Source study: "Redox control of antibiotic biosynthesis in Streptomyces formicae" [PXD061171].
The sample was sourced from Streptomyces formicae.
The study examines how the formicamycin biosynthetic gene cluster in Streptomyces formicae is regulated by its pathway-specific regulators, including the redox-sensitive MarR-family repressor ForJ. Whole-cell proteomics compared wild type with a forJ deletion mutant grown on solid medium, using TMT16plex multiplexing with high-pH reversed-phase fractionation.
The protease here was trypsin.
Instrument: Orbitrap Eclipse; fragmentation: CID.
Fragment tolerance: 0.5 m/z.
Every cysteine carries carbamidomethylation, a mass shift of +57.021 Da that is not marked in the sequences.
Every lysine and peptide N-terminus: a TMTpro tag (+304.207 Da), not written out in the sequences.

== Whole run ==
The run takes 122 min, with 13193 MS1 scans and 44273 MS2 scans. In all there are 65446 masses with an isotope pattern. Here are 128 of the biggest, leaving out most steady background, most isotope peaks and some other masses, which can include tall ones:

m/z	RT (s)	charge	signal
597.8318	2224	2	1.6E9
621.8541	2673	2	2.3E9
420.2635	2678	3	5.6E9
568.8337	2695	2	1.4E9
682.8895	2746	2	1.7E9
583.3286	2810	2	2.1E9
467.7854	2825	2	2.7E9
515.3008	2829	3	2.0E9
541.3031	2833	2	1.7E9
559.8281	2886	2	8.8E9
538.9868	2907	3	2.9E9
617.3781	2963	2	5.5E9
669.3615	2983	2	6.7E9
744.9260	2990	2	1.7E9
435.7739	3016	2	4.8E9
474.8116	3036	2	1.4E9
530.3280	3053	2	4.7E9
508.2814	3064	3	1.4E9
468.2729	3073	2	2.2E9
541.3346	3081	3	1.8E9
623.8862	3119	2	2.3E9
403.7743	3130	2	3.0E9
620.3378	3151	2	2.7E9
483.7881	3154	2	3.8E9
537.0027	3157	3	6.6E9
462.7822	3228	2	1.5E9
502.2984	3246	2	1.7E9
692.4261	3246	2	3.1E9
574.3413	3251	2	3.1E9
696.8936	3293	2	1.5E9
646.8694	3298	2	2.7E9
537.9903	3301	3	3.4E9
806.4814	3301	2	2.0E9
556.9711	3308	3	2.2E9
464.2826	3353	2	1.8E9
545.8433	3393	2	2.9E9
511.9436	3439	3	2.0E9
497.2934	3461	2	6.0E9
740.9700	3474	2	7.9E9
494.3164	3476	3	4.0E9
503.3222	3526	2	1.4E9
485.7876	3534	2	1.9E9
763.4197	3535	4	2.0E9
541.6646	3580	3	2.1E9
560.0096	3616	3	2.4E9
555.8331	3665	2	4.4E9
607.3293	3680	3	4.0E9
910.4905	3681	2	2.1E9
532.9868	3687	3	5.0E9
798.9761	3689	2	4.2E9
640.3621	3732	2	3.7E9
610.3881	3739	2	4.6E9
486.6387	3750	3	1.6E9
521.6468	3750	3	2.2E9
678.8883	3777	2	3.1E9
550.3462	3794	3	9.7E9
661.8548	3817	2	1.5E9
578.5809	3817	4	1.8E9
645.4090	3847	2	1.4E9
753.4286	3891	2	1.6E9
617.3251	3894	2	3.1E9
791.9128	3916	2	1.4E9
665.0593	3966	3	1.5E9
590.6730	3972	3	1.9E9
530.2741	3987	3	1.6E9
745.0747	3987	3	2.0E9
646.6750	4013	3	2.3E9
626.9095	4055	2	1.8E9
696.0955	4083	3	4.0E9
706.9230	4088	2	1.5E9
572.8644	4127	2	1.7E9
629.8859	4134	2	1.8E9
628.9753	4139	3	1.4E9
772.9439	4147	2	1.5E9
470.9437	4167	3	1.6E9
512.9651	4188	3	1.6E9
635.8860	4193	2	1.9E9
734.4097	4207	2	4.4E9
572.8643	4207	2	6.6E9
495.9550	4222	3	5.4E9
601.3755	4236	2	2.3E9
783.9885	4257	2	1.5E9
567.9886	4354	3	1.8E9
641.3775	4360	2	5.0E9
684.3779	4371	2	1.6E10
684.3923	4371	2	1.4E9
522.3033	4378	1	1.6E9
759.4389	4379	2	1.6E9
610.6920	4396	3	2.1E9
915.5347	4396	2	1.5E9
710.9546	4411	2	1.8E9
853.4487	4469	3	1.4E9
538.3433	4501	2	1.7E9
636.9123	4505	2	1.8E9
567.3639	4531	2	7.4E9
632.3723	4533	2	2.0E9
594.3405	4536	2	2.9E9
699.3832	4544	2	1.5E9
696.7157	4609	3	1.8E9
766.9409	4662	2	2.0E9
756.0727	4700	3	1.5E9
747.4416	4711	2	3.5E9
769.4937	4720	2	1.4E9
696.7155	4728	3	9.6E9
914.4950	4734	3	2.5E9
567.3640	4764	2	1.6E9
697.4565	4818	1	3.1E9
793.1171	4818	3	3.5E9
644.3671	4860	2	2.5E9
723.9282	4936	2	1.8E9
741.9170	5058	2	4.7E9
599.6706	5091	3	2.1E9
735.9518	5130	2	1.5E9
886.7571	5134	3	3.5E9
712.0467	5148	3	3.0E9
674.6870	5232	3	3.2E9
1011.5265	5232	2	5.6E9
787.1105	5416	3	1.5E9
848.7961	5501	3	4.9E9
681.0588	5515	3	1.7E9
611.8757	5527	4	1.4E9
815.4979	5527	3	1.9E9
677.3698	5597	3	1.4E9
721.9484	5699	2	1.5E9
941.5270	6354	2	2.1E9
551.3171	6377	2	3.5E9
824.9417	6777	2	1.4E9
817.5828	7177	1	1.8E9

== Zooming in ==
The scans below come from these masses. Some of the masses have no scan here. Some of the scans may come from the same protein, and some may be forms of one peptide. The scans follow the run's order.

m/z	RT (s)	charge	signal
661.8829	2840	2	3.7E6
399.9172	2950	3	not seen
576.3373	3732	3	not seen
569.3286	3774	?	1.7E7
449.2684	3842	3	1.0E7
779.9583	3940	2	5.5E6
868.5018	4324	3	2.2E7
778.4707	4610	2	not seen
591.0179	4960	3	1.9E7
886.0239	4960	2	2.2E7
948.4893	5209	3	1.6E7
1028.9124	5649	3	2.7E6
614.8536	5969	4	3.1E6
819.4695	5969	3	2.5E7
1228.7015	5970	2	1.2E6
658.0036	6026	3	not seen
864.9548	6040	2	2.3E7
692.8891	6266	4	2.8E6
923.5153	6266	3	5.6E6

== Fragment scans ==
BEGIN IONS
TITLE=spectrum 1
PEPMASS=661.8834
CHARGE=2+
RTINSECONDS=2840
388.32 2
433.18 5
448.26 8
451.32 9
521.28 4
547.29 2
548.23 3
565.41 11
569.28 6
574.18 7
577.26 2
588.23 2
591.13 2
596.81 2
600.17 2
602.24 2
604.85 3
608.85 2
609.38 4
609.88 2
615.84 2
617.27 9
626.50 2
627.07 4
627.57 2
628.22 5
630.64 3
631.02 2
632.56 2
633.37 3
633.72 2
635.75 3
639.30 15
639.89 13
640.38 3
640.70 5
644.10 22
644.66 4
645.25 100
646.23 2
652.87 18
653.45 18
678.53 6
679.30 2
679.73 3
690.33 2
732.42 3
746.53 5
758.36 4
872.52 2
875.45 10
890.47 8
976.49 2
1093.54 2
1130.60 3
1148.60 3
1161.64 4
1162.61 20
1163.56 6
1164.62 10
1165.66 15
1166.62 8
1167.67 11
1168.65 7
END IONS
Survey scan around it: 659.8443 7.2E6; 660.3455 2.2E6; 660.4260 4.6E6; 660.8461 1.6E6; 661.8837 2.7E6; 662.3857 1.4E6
Marked peaks: b1 (433.18) | y4 (448.26) | y5 (577.26) | b3 (633.37) | prec-H2O²⁺ (652.87) | b4 (746.53) | y8-H2O (872.52) | b5 (875.45) | y8 (890.47) | b6 (976.49) | b8-H2O (1130.60) | b8 (1148.60)
Proposed sequence: QTVIETTAR (strong)
From: Luciferase-like domain-containing protein (KY5_1627c, A0A291Q577)

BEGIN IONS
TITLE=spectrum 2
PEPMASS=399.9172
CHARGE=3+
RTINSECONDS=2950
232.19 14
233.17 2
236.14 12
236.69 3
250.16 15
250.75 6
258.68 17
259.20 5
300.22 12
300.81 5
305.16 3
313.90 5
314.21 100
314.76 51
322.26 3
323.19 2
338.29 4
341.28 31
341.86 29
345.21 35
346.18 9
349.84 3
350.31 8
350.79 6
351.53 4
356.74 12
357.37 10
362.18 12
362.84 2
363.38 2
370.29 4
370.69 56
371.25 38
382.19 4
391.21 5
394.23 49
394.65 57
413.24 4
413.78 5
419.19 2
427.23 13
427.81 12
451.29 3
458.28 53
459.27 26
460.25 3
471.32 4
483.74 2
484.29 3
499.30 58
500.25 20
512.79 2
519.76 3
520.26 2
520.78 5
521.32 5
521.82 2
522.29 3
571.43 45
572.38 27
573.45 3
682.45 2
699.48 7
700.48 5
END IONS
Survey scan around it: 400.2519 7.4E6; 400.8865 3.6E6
Marked peaks: y2 (232.19) | b2²⁺ (250.16) | b3²⁺ (314.21) | y3 (345.21) | y6²⁺ (350.31) | b1 (362.18) | b4²⁺ (370.69) | prec-H2O³⁺ (394.23) | b5²⁺ (427.23) | y4 (458.28) | a2 (471.32) | b2 (499.30) | b2 iso1 (500.25) | y5 (571.43) | y6 (699.48)
Proposed sequence: GHQLIIGR (very strong)
From: Riboflavin biosynthesis protein (J4032_08730, A0ABY3WM13)

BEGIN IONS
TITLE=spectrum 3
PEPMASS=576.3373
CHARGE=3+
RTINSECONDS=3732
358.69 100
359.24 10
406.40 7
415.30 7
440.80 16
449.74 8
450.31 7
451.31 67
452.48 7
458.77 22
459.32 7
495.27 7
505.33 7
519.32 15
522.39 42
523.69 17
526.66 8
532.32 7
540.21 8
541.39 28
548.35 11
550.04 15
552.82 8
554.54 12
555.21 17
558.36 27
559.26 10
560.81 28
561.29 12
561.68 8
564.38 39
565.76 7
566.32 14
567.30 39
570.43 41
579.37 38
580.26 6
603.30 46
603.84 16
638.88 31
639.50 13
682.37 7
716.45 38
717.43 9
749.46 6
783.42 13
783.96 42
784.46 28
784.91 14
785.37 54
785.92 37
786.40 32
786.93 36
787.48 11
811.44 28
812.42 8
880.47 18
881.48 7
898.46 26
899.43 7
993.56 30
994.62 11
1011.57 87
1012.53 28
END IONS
Marked peaks: y4²⁺ (358.69) | y5²⁺ (415.30) | b5-H2O²⁺ (440.80) | b5²⁺ or y6-H2O²⁺ (449.74) | y1 (451.31) | y1 iso1 (452.48) | y6²⁺ (458.77) | y2-NH3 (505.33) | b2 (519.32) | y2 (522.39) | b7-H2O²⁺ (565.76) | prec-H2O³⁺ (570.43) | y3 (579.37) | y3 iso1 (580.26) | b8²⁺ (603.30) | b9²⁺ (638.88) | b3 (682.37) | y4 (716.45) | y4 iso1 (717.43) | a4 (783.42) | b4 (811.44) | b4 iso1 (812.42) | b5-H2O (880.47) | b5-H2O iso1 (881.48) | b5 (898.46) | b5 iso1 (899.43) | b6-H2O (993.56) | b6-H2O iso1 (994.62) | b6 (1011.57) | b6 iso1 (1012.53)
Proposed sequence: TLYESLHGAK (very strong)
From: 1-deoxy-D-xylulose-5-phosphate synthase (dxs, A0A291QKB6)

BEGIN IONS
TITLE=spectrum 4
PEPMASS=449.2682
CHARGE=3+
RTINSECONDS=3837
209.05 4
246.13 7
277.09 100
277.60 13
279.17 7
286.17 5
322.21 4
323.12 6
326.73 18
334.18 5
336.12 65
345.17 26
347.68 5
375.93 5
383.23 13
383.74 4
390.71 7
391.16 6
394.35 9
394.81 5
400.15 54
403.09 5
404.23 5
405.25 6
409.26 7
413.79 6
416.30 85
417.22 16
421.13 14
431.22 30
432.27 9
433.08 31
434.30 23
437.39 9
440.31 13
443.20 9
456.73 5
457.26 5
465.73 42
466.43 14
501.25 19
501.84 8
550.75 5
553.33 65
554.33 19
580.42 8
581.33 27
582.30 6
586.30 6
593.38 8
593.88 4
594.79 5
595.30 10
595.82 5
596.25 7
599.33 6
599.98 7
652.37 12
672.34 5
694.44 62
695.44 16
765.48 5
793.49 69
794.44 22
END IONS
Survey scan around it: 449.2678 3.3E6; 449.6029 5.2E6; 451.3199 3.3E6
Marked peaks: y2 (246.13) | y5²⁺ (277.09) | y6²⁺ (326.73) | y3 (345.17) | y7²⁺ (383.23) | y4 (416.30) | y4 iso1 (417.22) | b5²⁺ (465.73) | b6²⁺ (501.25) | y5 or a2 (553.33) | b2 (581.33) | b2 iso1 (582.30) | y6 (652.37) | b3 (694.44) | b3 iso1 (695.44) | y7 (765.48) | b4 (793.49) | b4 iso1 (794.44)
Proposed sequence: EFLVHAVAR (very strong)
From: 1-deoxy-D-xylulose-5-phosphate synthase (dxs, A0A291QKB6)

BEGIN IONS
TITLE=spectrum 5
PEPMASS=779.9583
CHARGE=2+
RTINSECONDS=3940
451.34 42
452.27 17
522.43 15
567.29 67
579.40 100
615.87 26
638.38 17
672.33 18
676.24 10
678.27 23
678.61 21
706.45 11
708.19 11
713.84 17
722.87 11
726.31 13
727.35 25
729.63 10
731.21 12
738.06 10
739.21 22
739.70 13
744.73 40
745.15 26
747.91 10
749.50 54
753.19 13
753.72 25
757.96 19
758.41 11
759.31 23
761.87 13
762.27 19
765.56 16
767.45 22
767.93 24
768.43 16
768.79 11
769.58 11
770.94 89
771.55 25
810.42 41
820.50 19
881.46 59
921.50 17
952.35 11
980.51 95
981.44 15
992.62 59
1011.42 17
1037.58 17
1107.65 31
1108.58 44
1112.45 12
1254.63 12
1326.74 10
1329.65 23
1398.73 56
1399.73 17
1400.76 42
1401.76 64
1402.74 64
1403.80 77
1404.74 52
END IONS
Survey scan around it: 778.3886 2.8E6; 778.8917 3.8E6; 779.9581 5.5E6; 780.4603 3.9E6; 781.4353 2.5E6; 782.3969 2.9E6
Marked peaks: y1 (451.34) | b1 (452.27) | y2 (522.43) | b2 (567.29) | y3 (579.40) | b3 (638.38) | y5 (749.50) | prec-H2O²⁺ (770.94) | b5 (810.42) | y6 (820.50) | b6 (881.46) | y7 (921.50) | b7 (980.51) | b7 iso1 (981.44) | y8 (992.62) | b8 (1037.58) | y9 (1107.65) | b9 (1108.58)
Proposed sequence: FDATAAVGAK (very strong)
From: Mycothiol-dependent maleylpyruvate isomerase metal-binding domain-containing protein (KY5_7816, A0A291QMW9)

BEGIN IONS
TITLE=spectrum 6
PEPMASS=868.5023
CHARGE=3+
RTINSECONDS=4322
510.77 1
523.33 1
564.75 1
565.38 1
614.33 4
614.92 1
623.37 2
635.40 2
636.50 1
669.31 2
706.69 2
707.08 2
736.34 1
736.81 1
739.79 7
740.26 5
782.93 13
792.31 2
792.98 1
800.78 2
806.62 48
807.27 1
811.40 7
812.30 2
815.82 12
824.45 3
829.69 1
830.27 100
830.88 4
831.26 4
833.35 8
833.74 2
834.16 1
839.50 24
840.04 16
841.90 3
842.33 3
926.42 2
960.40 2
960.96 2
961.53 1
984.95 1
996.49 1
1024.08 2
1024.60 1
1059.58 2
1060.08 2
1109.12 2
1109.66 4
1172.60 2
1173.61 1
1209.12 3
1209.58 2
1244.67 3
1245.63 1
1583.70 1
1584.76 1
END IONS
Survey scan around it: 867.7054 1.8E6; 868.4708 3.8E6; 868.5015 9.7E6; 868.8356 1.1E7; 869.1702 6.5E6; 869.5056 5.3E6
Marked peaks: b10-H2O²⁺ (614.33) | b10²⁺ (623.37) | b19³⁺ (806.62) | y9-H2O (811.40) | y9-H2O iso1 (812.30) | b11-H2O²⁺ or b20³⁺ (830.27) | b6 (833.35) | b11²⁺ (839.50) | b15²⁺ (1024.08) | b16²⁺ (1059.58) | b17²⁺ (1109.12) | b19²⁺ (1209.12) | b20²⁺ (1244.67)
Proposed sequence: VSSGTPVITVKPNSAAVEAAP (very strong)
From: Electron transfer flavoprotein, alpha subunit (KY5_0896c, A0A291Q368)

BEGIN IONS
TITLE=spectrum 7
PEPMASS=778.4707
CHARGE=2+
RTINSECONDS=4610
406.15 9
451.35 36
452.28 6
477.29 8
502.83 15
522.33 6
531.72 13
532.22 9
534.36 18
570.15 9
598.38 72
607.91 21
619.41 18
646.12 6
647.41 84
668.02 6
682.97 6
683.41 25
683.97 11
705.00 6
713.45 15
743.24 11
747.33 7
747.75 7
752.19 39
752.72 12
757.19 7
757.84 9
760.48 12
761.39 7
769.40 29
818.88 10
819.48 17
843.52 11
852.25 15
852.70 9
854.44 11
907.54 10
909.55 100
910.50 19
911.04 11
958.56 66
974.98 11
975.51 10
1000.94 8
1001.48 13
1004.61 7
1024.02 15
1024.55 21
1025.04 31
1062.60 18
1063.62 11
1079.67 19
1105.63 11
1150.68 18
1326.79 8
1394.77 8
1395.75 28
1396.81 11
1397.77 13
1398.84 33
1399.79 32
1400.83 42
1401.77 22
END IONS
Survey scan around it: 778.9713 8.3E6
Marked peaks: b1 (406.15) | y1 (451.35) | y1 iso1 (452.28) | b2 (477.29) | b3 (534.36) | y2 (598.38) | a4 (619.41) | b4 (647.41) | y3 (713.45) | prec-H2O²⁺ (769.40) | b6 (843.52) | y5 (909.55) | y5 iso1 (910.50) | b7 (958.56) | y6-H2O (1004.61) | y7-NH3 (1062.60) | y7-NH3 iso1 (1063.62) | y7 (1079.67) | b8 (1105.63) | y8 (1150.68)
Proposed sequence: TAGLPVDFK (very strong)
From: histidine kinase (KY5_4470, A0A291QD32)

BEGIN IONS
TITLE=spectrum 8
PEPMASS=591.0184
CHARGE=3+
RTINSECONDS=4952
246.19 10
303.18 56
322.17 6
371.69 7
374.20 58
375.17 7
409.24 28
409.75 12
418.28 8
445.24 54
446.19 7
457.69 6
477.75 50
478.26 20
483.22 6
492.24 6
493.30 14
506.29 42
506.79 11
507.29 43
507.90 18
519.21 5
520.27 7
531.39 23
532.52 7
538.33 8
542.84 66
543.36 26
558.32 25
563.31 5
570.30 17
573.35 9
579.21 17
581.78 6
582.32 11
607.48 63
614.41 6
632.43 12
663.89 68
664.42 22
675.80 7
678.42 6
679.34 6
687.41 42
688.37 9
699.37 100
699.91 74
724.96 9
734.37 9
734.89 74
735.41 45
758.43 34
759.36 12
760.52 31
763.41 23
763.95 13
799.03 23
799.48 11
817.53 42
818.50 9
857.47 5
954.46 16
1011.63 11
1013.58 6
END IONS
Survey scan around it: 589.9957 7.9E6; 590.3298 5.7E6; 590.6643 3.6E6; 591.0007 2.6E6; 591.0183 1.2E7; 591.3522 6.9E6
Marked peaks: y2 (246.19) | y3 (303.18) | y4 (374.20) | y4 iso1 (375.17) | b1 (418.28) | y5 (445.24) | y5 iso1 (446.19) | y10²⁺ (477.75) | y11²⁺ (506.29) | b7²⁺ (507.29) | b2 (531.39) | b2 iso1 (532.52) | b8²⁺ (542.84) | y6 (558.32) | y12²⁺ (570.30) | b9²⁺ (607.48) | b3-H2O (614.41) | b3 (632.43) | b10²⁺ (663.89) | y7 (687.41) | y7 iso1 (688.37) | b11²⁺ (699.37) | b12²⁺ (734.89) | y8 (758.43) | y8 iso1 (759.36) | b4 (760.52) | b13²⁺ (763.41) | b14²⁺ (799.03) | b5 (817.53) | b5 iso1 (818.50) | y9 (857.47) | y10 (954.46) | y11 (1011.63) | b7 (1013.58)
Proposed sequence: LITQGPVAELAAGAR (very strong)
From: Methionine ABC transporter ATP-binding protein (KY5_4730, A0A291QDV1)

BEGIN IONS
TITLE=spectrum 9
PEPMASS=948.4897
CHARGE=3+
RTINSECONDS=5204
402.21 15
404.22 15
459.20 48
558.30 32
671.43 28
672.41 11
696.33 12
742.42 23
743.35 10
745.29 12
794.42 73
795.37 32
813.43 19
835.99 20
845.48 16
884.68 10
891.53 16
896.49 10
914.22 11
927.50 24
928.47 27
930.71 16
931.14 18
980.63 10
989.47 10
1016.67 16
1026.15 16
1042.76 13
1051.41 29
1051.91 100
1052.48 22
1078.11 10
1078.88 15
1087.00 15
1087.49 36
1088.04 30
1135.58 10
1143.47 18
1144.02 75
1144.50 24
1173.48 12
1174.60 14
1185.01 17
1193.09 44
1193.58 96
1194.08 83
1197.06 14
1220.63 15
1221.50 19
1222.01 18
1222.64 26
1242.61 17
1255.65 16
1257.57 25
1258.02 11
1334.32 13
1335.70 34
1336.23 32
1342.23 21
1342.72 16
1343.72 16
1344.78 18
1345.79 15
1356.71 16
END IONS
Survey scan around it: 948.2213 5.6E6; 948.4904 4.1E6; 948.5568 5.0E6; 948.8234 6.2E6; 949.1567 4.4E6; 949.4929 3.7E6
Marked peaks: y4 (402.21) | b1 (404.22) | y5 (459.20) | y6 (558.30) | y7 (671.43) | y7 iso1 (672.41) | y8 (742.42) | y8 iso1 (743.35) | b4 (794.42) | b4 iso1 (795.37) | y9 (813.43) | y17²⁺ or b13-H2O²⁺ (835.99) | y10 (927.50) | y19²⁺ (928.47) | b17²⁺ (1051.91) | b18-H2O²⁺ (1078.11) | b18²⁺ (1087.49) | b19²⁺ (1144.02) | b8 (1173.48) | b20²⁺ (1193.58) | y24²⁺ (1220.63) | b21²⁺ (1221.50) | y13 (1242.61) | b22²⁺ (1257.57)
Proposed sequence: VTCEPPGQDAELSDLNAALVGAGVR (very strong)
From: Methionine ABC transporter ATP-binding protein (KY5_4730, A0A291QDV1)

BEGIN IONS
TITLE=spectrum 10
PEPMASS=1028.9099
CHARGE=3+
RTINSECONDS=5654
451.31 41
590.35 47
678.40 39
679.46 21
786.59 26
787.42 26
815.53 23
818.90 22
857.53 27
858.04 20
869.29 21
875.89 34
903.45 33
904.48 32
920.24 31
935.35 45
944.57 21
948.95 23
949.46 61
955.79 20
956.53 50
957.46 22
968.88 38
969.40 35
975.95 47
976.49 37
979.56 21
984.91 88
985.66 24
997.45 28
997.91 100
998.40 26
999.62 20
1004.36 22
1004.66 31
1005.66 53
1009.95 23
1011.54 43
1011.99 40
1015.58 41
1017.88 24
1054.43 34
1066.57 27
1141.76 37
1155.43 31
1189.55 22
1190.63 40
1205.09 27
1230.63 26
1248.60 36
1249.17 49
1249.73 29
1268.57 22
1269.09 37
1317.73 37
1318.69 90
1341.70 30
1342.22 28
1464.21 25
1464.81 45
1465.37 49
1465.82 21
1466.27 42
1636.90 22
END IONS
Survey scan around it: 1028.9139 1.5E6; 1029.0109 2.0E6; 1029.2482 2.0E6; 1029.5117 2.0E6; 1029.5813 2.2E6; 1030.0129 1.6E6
Marked peaks: y1 (451.31) | b3 (590.35) | y4 (678.40) | y4 iso1 (679.46) | b5 (786.59) | y5 (815.53) | b6 (857.53) | y6 (944.57) | b7 (956.53) | b7 iso1 (957.46) | y7 (1015.58) | y24²⁺ (1248.60) | b25²⁺ (1268.57) | b26²⁺ (1317.73) | b12 or y26²⁺ (1341.70)
Proposed sequence: VGEPVAVALGSGAEATAATLAEHGAVK (strong)
From: Electron transfer flavoprotein, alpha subunit (KY5_0896c, A0A291Q368)

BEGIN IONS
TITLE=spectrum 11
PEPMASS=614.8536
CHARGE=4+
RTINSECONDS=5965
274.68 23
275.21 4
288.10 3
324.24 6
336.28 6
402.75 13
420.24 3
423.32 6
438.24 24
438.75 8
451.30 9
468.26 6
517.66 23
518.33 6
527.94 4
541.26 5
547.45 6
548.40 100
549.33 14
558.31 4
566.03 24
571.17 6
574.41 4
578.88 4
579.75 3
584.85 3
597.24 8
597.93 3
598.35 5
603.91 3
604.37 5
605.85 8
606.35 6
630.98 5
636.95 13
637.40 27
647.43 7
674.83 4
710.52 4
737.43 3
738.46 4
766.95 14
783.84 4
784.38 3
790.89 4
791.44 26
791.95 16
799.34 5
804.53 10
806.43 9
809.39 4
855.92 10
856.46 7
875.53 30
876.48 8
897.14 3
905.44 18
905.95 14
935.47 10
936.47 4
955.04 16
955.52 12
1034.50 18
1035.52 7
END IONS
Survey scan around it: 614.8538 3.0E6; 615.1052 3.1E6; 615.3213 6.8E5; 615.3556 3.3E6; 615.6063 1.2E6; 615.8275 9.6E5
Marked peaks: y2²⁺ (274.68) | y3²⁺ (324.24) | b5²⁺ (402.75) | b6²⁺ (438.24) | y1 (451.30) | y2 (548.40) | y2 iso1 (549.33) | y3 (647.43) | y11²⁺ (791.44) | b5 (804.53) | b13²⁺ (855.92) | b6 (875.53) | b6 iso1 (876.48) | b14²⁺ (905.44) | b15²⁺ (955.04)
Proposed sequence: VLTADAPEFADYLVVPK (strong)
From: Electron transfer flavoprotein, alpha subunit (KY5_0896c, A0A291Q368)

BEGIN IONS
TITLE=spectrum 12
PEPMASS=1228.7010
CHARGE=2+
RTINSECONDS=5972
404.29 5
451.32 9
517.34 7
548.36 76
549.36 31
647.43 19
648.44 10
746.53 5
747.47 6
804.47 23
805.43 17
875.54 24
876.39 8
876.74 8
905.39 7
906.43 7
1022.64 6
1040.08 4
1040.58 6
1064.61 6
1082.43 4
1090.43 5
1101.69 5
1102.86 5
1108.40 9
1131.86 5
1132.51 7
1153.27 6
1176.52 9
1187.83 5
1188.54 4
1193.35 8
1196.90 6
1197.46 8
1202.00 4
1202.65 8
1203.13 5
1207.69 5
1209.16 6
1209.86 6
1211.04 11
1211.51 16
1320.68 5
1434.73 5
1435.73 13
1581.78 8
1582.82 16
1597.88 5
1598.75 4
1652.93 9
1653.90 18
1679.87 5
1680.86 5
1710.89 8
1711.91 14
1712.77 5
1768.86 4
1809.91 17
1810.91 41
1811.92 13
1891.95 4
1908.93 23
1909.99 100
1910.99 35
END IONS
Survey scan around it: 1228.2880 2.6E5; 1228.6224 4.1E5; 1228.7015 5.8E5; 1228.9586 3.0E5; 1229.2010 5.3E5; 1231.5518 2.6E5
The same neutral mass as scan 11, at another charge and at about the same time. Shared peaks include scan 11's b5, b6, y1, y2 and y3.
Marked peaks: b1 (404.29) | y1 (451.32) | b2 (517.34) | y2 (548.36) | y2 iso1 (549.36) | y3 (647.43) | y3 iso1 (648.44) | y4 (746.53) | b5 (804.47) | b6 (875.54) | b6 iso1 (876.39) | y6 (1022.64) | b8 (1101.69) | b11 (1434.73) | y11 (1581.78) | b12 (1597.88) | b12 iso1 (1598.75) | y12 (1652.93) | b13 (1710.89) | b14 (1809.91) | b15-NH3 (1891.95) | b15 (1908.93)
Proposed sequence: VLTADAPEFADYLVVPK (very strong)
From: Electron transfer flavoprotein, alpha subunit (KY5_0896c, A0A291Q368)

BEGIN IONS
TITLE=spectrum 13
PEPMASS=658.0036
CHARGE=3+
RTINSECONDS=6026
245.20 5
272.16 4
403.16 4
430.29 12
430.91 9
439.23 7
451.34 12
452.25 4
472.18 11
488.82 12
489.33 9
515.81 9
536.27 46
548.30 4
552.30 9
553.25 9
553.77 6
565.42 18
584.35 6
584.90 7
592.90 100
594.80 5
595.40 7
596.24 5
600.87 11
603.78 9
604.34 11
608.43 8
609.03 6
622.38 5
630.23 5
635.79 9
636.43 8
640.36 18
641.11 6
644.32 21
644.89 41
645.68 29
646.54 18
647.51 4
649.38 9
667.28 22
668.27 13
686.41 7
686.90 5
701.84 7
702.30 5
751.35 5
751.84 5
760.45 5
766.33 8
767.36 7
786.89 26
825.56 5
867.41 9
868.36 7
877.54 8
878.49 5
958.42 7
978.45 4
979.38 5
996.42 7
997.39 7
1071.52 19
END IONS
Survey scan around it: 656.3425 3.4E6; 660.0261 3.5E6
Marked peaks: y2-H2O (272.16) | b6²⁺ (488.82) | y9²⁺ (548.30) | y4 (552.30) | b7²⁺ (553.25) | b8²⁺ (603.78) | b9-H2O²⁺ (644.32) | y5 (667.28) | b4-H2O (760.45) | y6 (766.33) | y7 (867.41) | b5 (877.54) | b5 iso1 (878.49) | y8 (996.42)
Proposed sequence: TWVSVVETVDDFDR (strong)
From: Uncharacterized protein (KY5_5218, A0A291QFE4)

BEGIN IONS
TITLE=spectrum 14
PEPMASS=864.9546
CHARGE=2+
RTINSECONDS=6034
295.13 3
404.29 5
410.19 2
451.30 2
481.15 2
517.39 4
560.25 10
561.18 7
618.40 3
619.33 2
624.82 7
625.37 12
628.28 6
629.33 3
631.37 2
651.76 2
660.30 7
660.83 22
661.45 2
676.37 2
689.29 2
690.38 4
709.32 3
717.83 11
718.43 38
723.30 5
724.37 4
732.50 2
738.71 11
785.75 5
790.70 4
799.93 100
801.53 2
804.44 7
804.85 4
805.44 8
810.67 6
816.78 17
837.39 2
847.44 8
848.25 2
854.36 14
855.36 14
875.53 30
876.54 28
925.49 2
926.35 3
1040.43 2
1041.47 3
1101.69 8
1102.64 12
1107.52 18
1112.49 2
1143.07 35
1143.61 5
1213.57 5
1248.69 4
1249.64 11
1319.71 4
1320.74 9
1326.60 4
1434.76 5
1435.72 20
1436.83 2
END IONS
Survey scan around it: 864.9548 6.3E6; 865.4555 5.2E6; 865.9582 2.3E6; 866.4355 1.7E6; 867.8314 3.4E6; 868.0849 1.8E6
Against scan 12, the neutral mass is about 727.49 Da lighter. Shared peaks include that scan's b1, b2, b5, b6, b8 and b11. Shifted by that mass: that scan's y6 to 295.13 (y2 here), y11 to 854.36 (y7 here), y12 to 925.49 (y8 here).
Marked peaks: y2 (295.13) | b1 (404.29) | y3 (410.19) | y4 (481.15) | b2 (517.39) | b3 (618.40) | y5 (628.28) | b4 (689.29) | b5 (804.44) | y7 (854.36) | b6 (875.53) | y8 (925.49) | y9 (1040.43) | b8 (1101.69) | b9 (1248.69) | b10 (1319.71) | b11 (1434.76)
Proposed sequence: VLTADAPEFADYL (strong)
From: Electron transfer flavoprotein, alpha subunit (KY5_0896c, A0A291Q368)

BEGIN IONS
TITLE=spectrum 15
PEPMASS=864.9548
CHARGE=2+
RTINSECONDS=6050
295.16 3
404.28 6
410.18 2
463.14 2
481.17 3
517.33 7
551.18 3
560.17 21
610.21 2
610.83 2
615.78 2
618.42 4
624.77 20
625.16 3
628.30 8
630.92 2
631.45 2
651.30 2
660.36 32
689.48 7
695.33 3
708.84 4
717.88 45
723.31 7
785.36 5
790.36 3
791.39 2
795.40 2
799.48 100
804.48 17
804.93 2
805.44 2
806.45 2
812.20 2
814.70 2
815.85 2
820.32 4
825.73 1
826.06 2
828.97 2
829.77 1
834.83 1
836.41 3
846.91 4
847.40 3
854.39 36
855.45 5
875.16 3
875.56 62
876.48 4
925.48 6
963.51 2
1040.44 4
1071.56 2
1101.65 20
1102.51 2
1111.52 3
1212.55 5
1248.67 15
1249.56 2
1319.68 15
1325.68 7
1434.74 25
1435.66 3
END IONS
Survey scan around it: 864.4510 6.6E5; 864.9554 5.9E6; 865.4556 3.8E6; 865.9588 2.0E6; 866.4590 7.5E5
Same precursor as scan 14 and at about the same time. Shared peaks include that scan's b11, y2, y3, y4, y5, y7, y8 and y9.
Marked peaks: y2 (295.16) | b1 (404.28) | y3 (410.18) | y4 (481.17) | b2 (517.33) | y5-H2O (610.21) | b3 (618.42) | y5 (628.30) | b4 (689.48) | b5 (804.48) | y7-H2O (836.41) | y7 (854.39) | y7 iso1 (855.45) | b6 (875.56) | b6 iso1 (876.48) | y8 (925.48) | y9 (1040.44) | b8 (1101.65) | b8 iso1 (1102.51) | y10 (1111.52) | y11 (1212.55) | b9 (1248.67) | b9 iso1 (1249.56) | b10 (1319.68) | y12 (1325.68) | b11 (1434.74) | b11 iso1 (1435.66)
Proposed sequence: VLTADAPEFADYL (very strong)
From: Electron transfer flavoprotein, alpha subunit (KY5_0896c, A0A291Q368)

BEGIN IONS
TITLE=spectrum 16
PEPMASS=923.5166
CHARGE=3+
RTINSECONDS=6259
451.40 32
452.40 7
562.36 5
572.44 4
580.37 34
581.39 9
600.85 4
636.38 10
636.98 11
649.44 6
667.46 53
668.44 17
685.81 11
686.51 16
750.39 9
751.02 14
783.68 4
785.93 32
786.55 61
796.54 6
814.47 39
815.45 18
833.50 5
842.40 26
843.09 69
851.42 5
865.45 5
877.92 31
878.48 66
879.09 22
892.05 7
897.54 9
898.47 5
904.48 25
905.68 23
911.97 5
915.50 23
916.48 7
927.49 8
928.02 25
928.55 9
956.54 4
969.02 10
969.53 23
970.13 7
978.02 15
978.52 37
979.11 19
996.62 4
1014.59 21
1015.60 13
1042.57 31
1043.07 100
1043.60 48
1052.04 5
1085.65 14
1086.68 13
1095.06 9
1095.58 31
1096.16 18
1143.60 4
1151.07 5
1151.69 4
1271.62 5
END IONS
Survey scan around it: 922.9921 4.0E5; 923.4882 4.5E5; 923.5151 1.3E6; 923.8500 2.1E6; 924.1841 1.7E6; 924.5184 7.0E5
Marked peaks: y1 (451.40) | y1 iso1 (452.40) | y2-H2O (562.36) | y2 (580.37) | y2 iso1 (581.39) | b11²⁺ (600.85) | b12²⁺ (636.38) | y3-H2O (649.44) | y3 (667.46) | y3 iso1 (668.44) | b13²⁺ (685.81) | b14²⁺ (750.39) | b15²⁺ (785.93) | y4-H2O (796.54) | y4 (814.47) | b6 (833.50) | b16²⁺ (842.40) | b17²⁺ (878.48) | y5-H2O (897.54) | b7 (904.48) | y5 (915.50) | y5 iso1 (916.48) | b18²⁺ (927.49) | y17²⁺ or b19-H2O²⁺ (969.02) | b19²⁺ (978.52) | y6-H2O (996.62) | y6 (1014.59) | y6 iso1 (1015.60) | b20-H2O²⁺ (1042.57) | y7 (1085.65) | b21²⁺ (1095.58) | b10 (1143.60) | b12 (1271.62)
Proposed sequence: SAAVEAAPAAGAVEALAVTFSEK (very strong)
From: Electron transfer flavoprotein, alpha subunit (KY5_0896c, A0A291Q368)

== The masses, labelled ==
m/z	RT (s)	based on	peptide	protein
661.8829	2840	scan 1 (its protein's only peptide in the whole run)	QTVIETTAR	Luciferase-like domain-containing protein (A0A291Q577) (rests on one peptide)
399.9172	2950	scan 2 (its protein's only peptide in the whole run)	GHQLIIGR	Riboflavin biosynthesis protein (A0ABY3WM13) (rests on one peptide)
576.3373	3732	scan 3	TLYESLHGAK	dxs
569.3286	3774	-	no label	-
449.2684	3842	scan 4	EFLVHAVAR	dxs
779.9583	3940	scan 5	FDATAAVGAK	Mycothiol-dependent maleylpyruvate isomerase metal-binding domain-containing protein (A0A291QMW9)
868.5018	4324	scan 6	VSSGTPVITVKPNSAAVEAAP	Electron transfer flavoprotein, alpha subunit (A0A291Q368)
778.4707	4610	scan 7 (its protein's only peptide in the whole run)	TAGLPVDFK	histidine kinase (A0A291QD32) (rests on one peptide)
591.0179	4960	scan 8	LITQGPVAELAAGAR	Methionine ABC transporter ATP-binding protein (A0A291QDV1)
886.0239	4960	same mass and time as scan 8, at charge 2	LITQGPVAELAAGAR	Methionine ABC transporter ATP-binding protein (A0A291QDV1)
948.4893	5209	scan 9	VTCEPPGQDAELSDLNAALVGAGVR	Methionine ABC transporter ATP-binding protein (A0A291QDV1)
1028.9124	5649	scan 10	VGEPVAVALGSGAEATAATLAEHGAVK	Electron transfer flavoprotein, alpha subunit (A0A291Q368)
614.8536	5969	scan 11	VLTADAPEFADYLVVPK	Electron transfer flavoprotein, alpha subunit (A0A291Q368)
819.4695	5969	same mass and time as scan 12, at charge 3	VLTADAPEFADYLVVPK	Electron transfer flavoprotein, alpha subunit (A0A291Q368)
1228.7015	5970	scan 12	VLTADAPEFADYLVVPK	Electron transfer flavoprotein, alpha subunit (A0A291Q368)
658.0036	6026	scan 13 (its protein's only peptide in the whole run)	TWVSVVETVDDFDR	Uncharacterized protein (A0A291QFE4) (rests on one peptide)
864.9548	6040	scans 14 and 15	VLTADAPEFADYL	Electron transfer flavoprotein, alpha subunit (A0A291Q368)
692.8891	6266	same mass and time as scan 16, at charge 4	SAAVEAAPAAGAVEALAVTFSEK	Electron transfer flavoprotein, alpha subunit (A0A291Q368)
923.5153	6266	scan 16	SAAVEAAPAAGAVEALAVTFSEK	Electron transfer flavoprotein, alpha subunit (A0A291Q368)

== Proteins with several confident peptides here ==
- Scans 3 and 4: 2 peptides of 1-deoxy-D-xylulose-5-phosphate synthase (dxs, A0A291QKB6). These scans cover residues 30-38 and 218-227 of its 636 residues.
- Scans 6, 10, 11, 12, 14, 15 and 16: 5 peptides of Electron transfer flavoprotein, alpha subunit (KY5_0896c, A0A291Q368). These scans cover residues 29-72 and 142-177 of its 320 residues.
- Scans 8 and 9: 2 peptides of Methionine ABC transporter ATP-binding protein (KY5_4730, A0A291QDV1). These scans cover residues 238-252 and 284-308 of its 335 residues.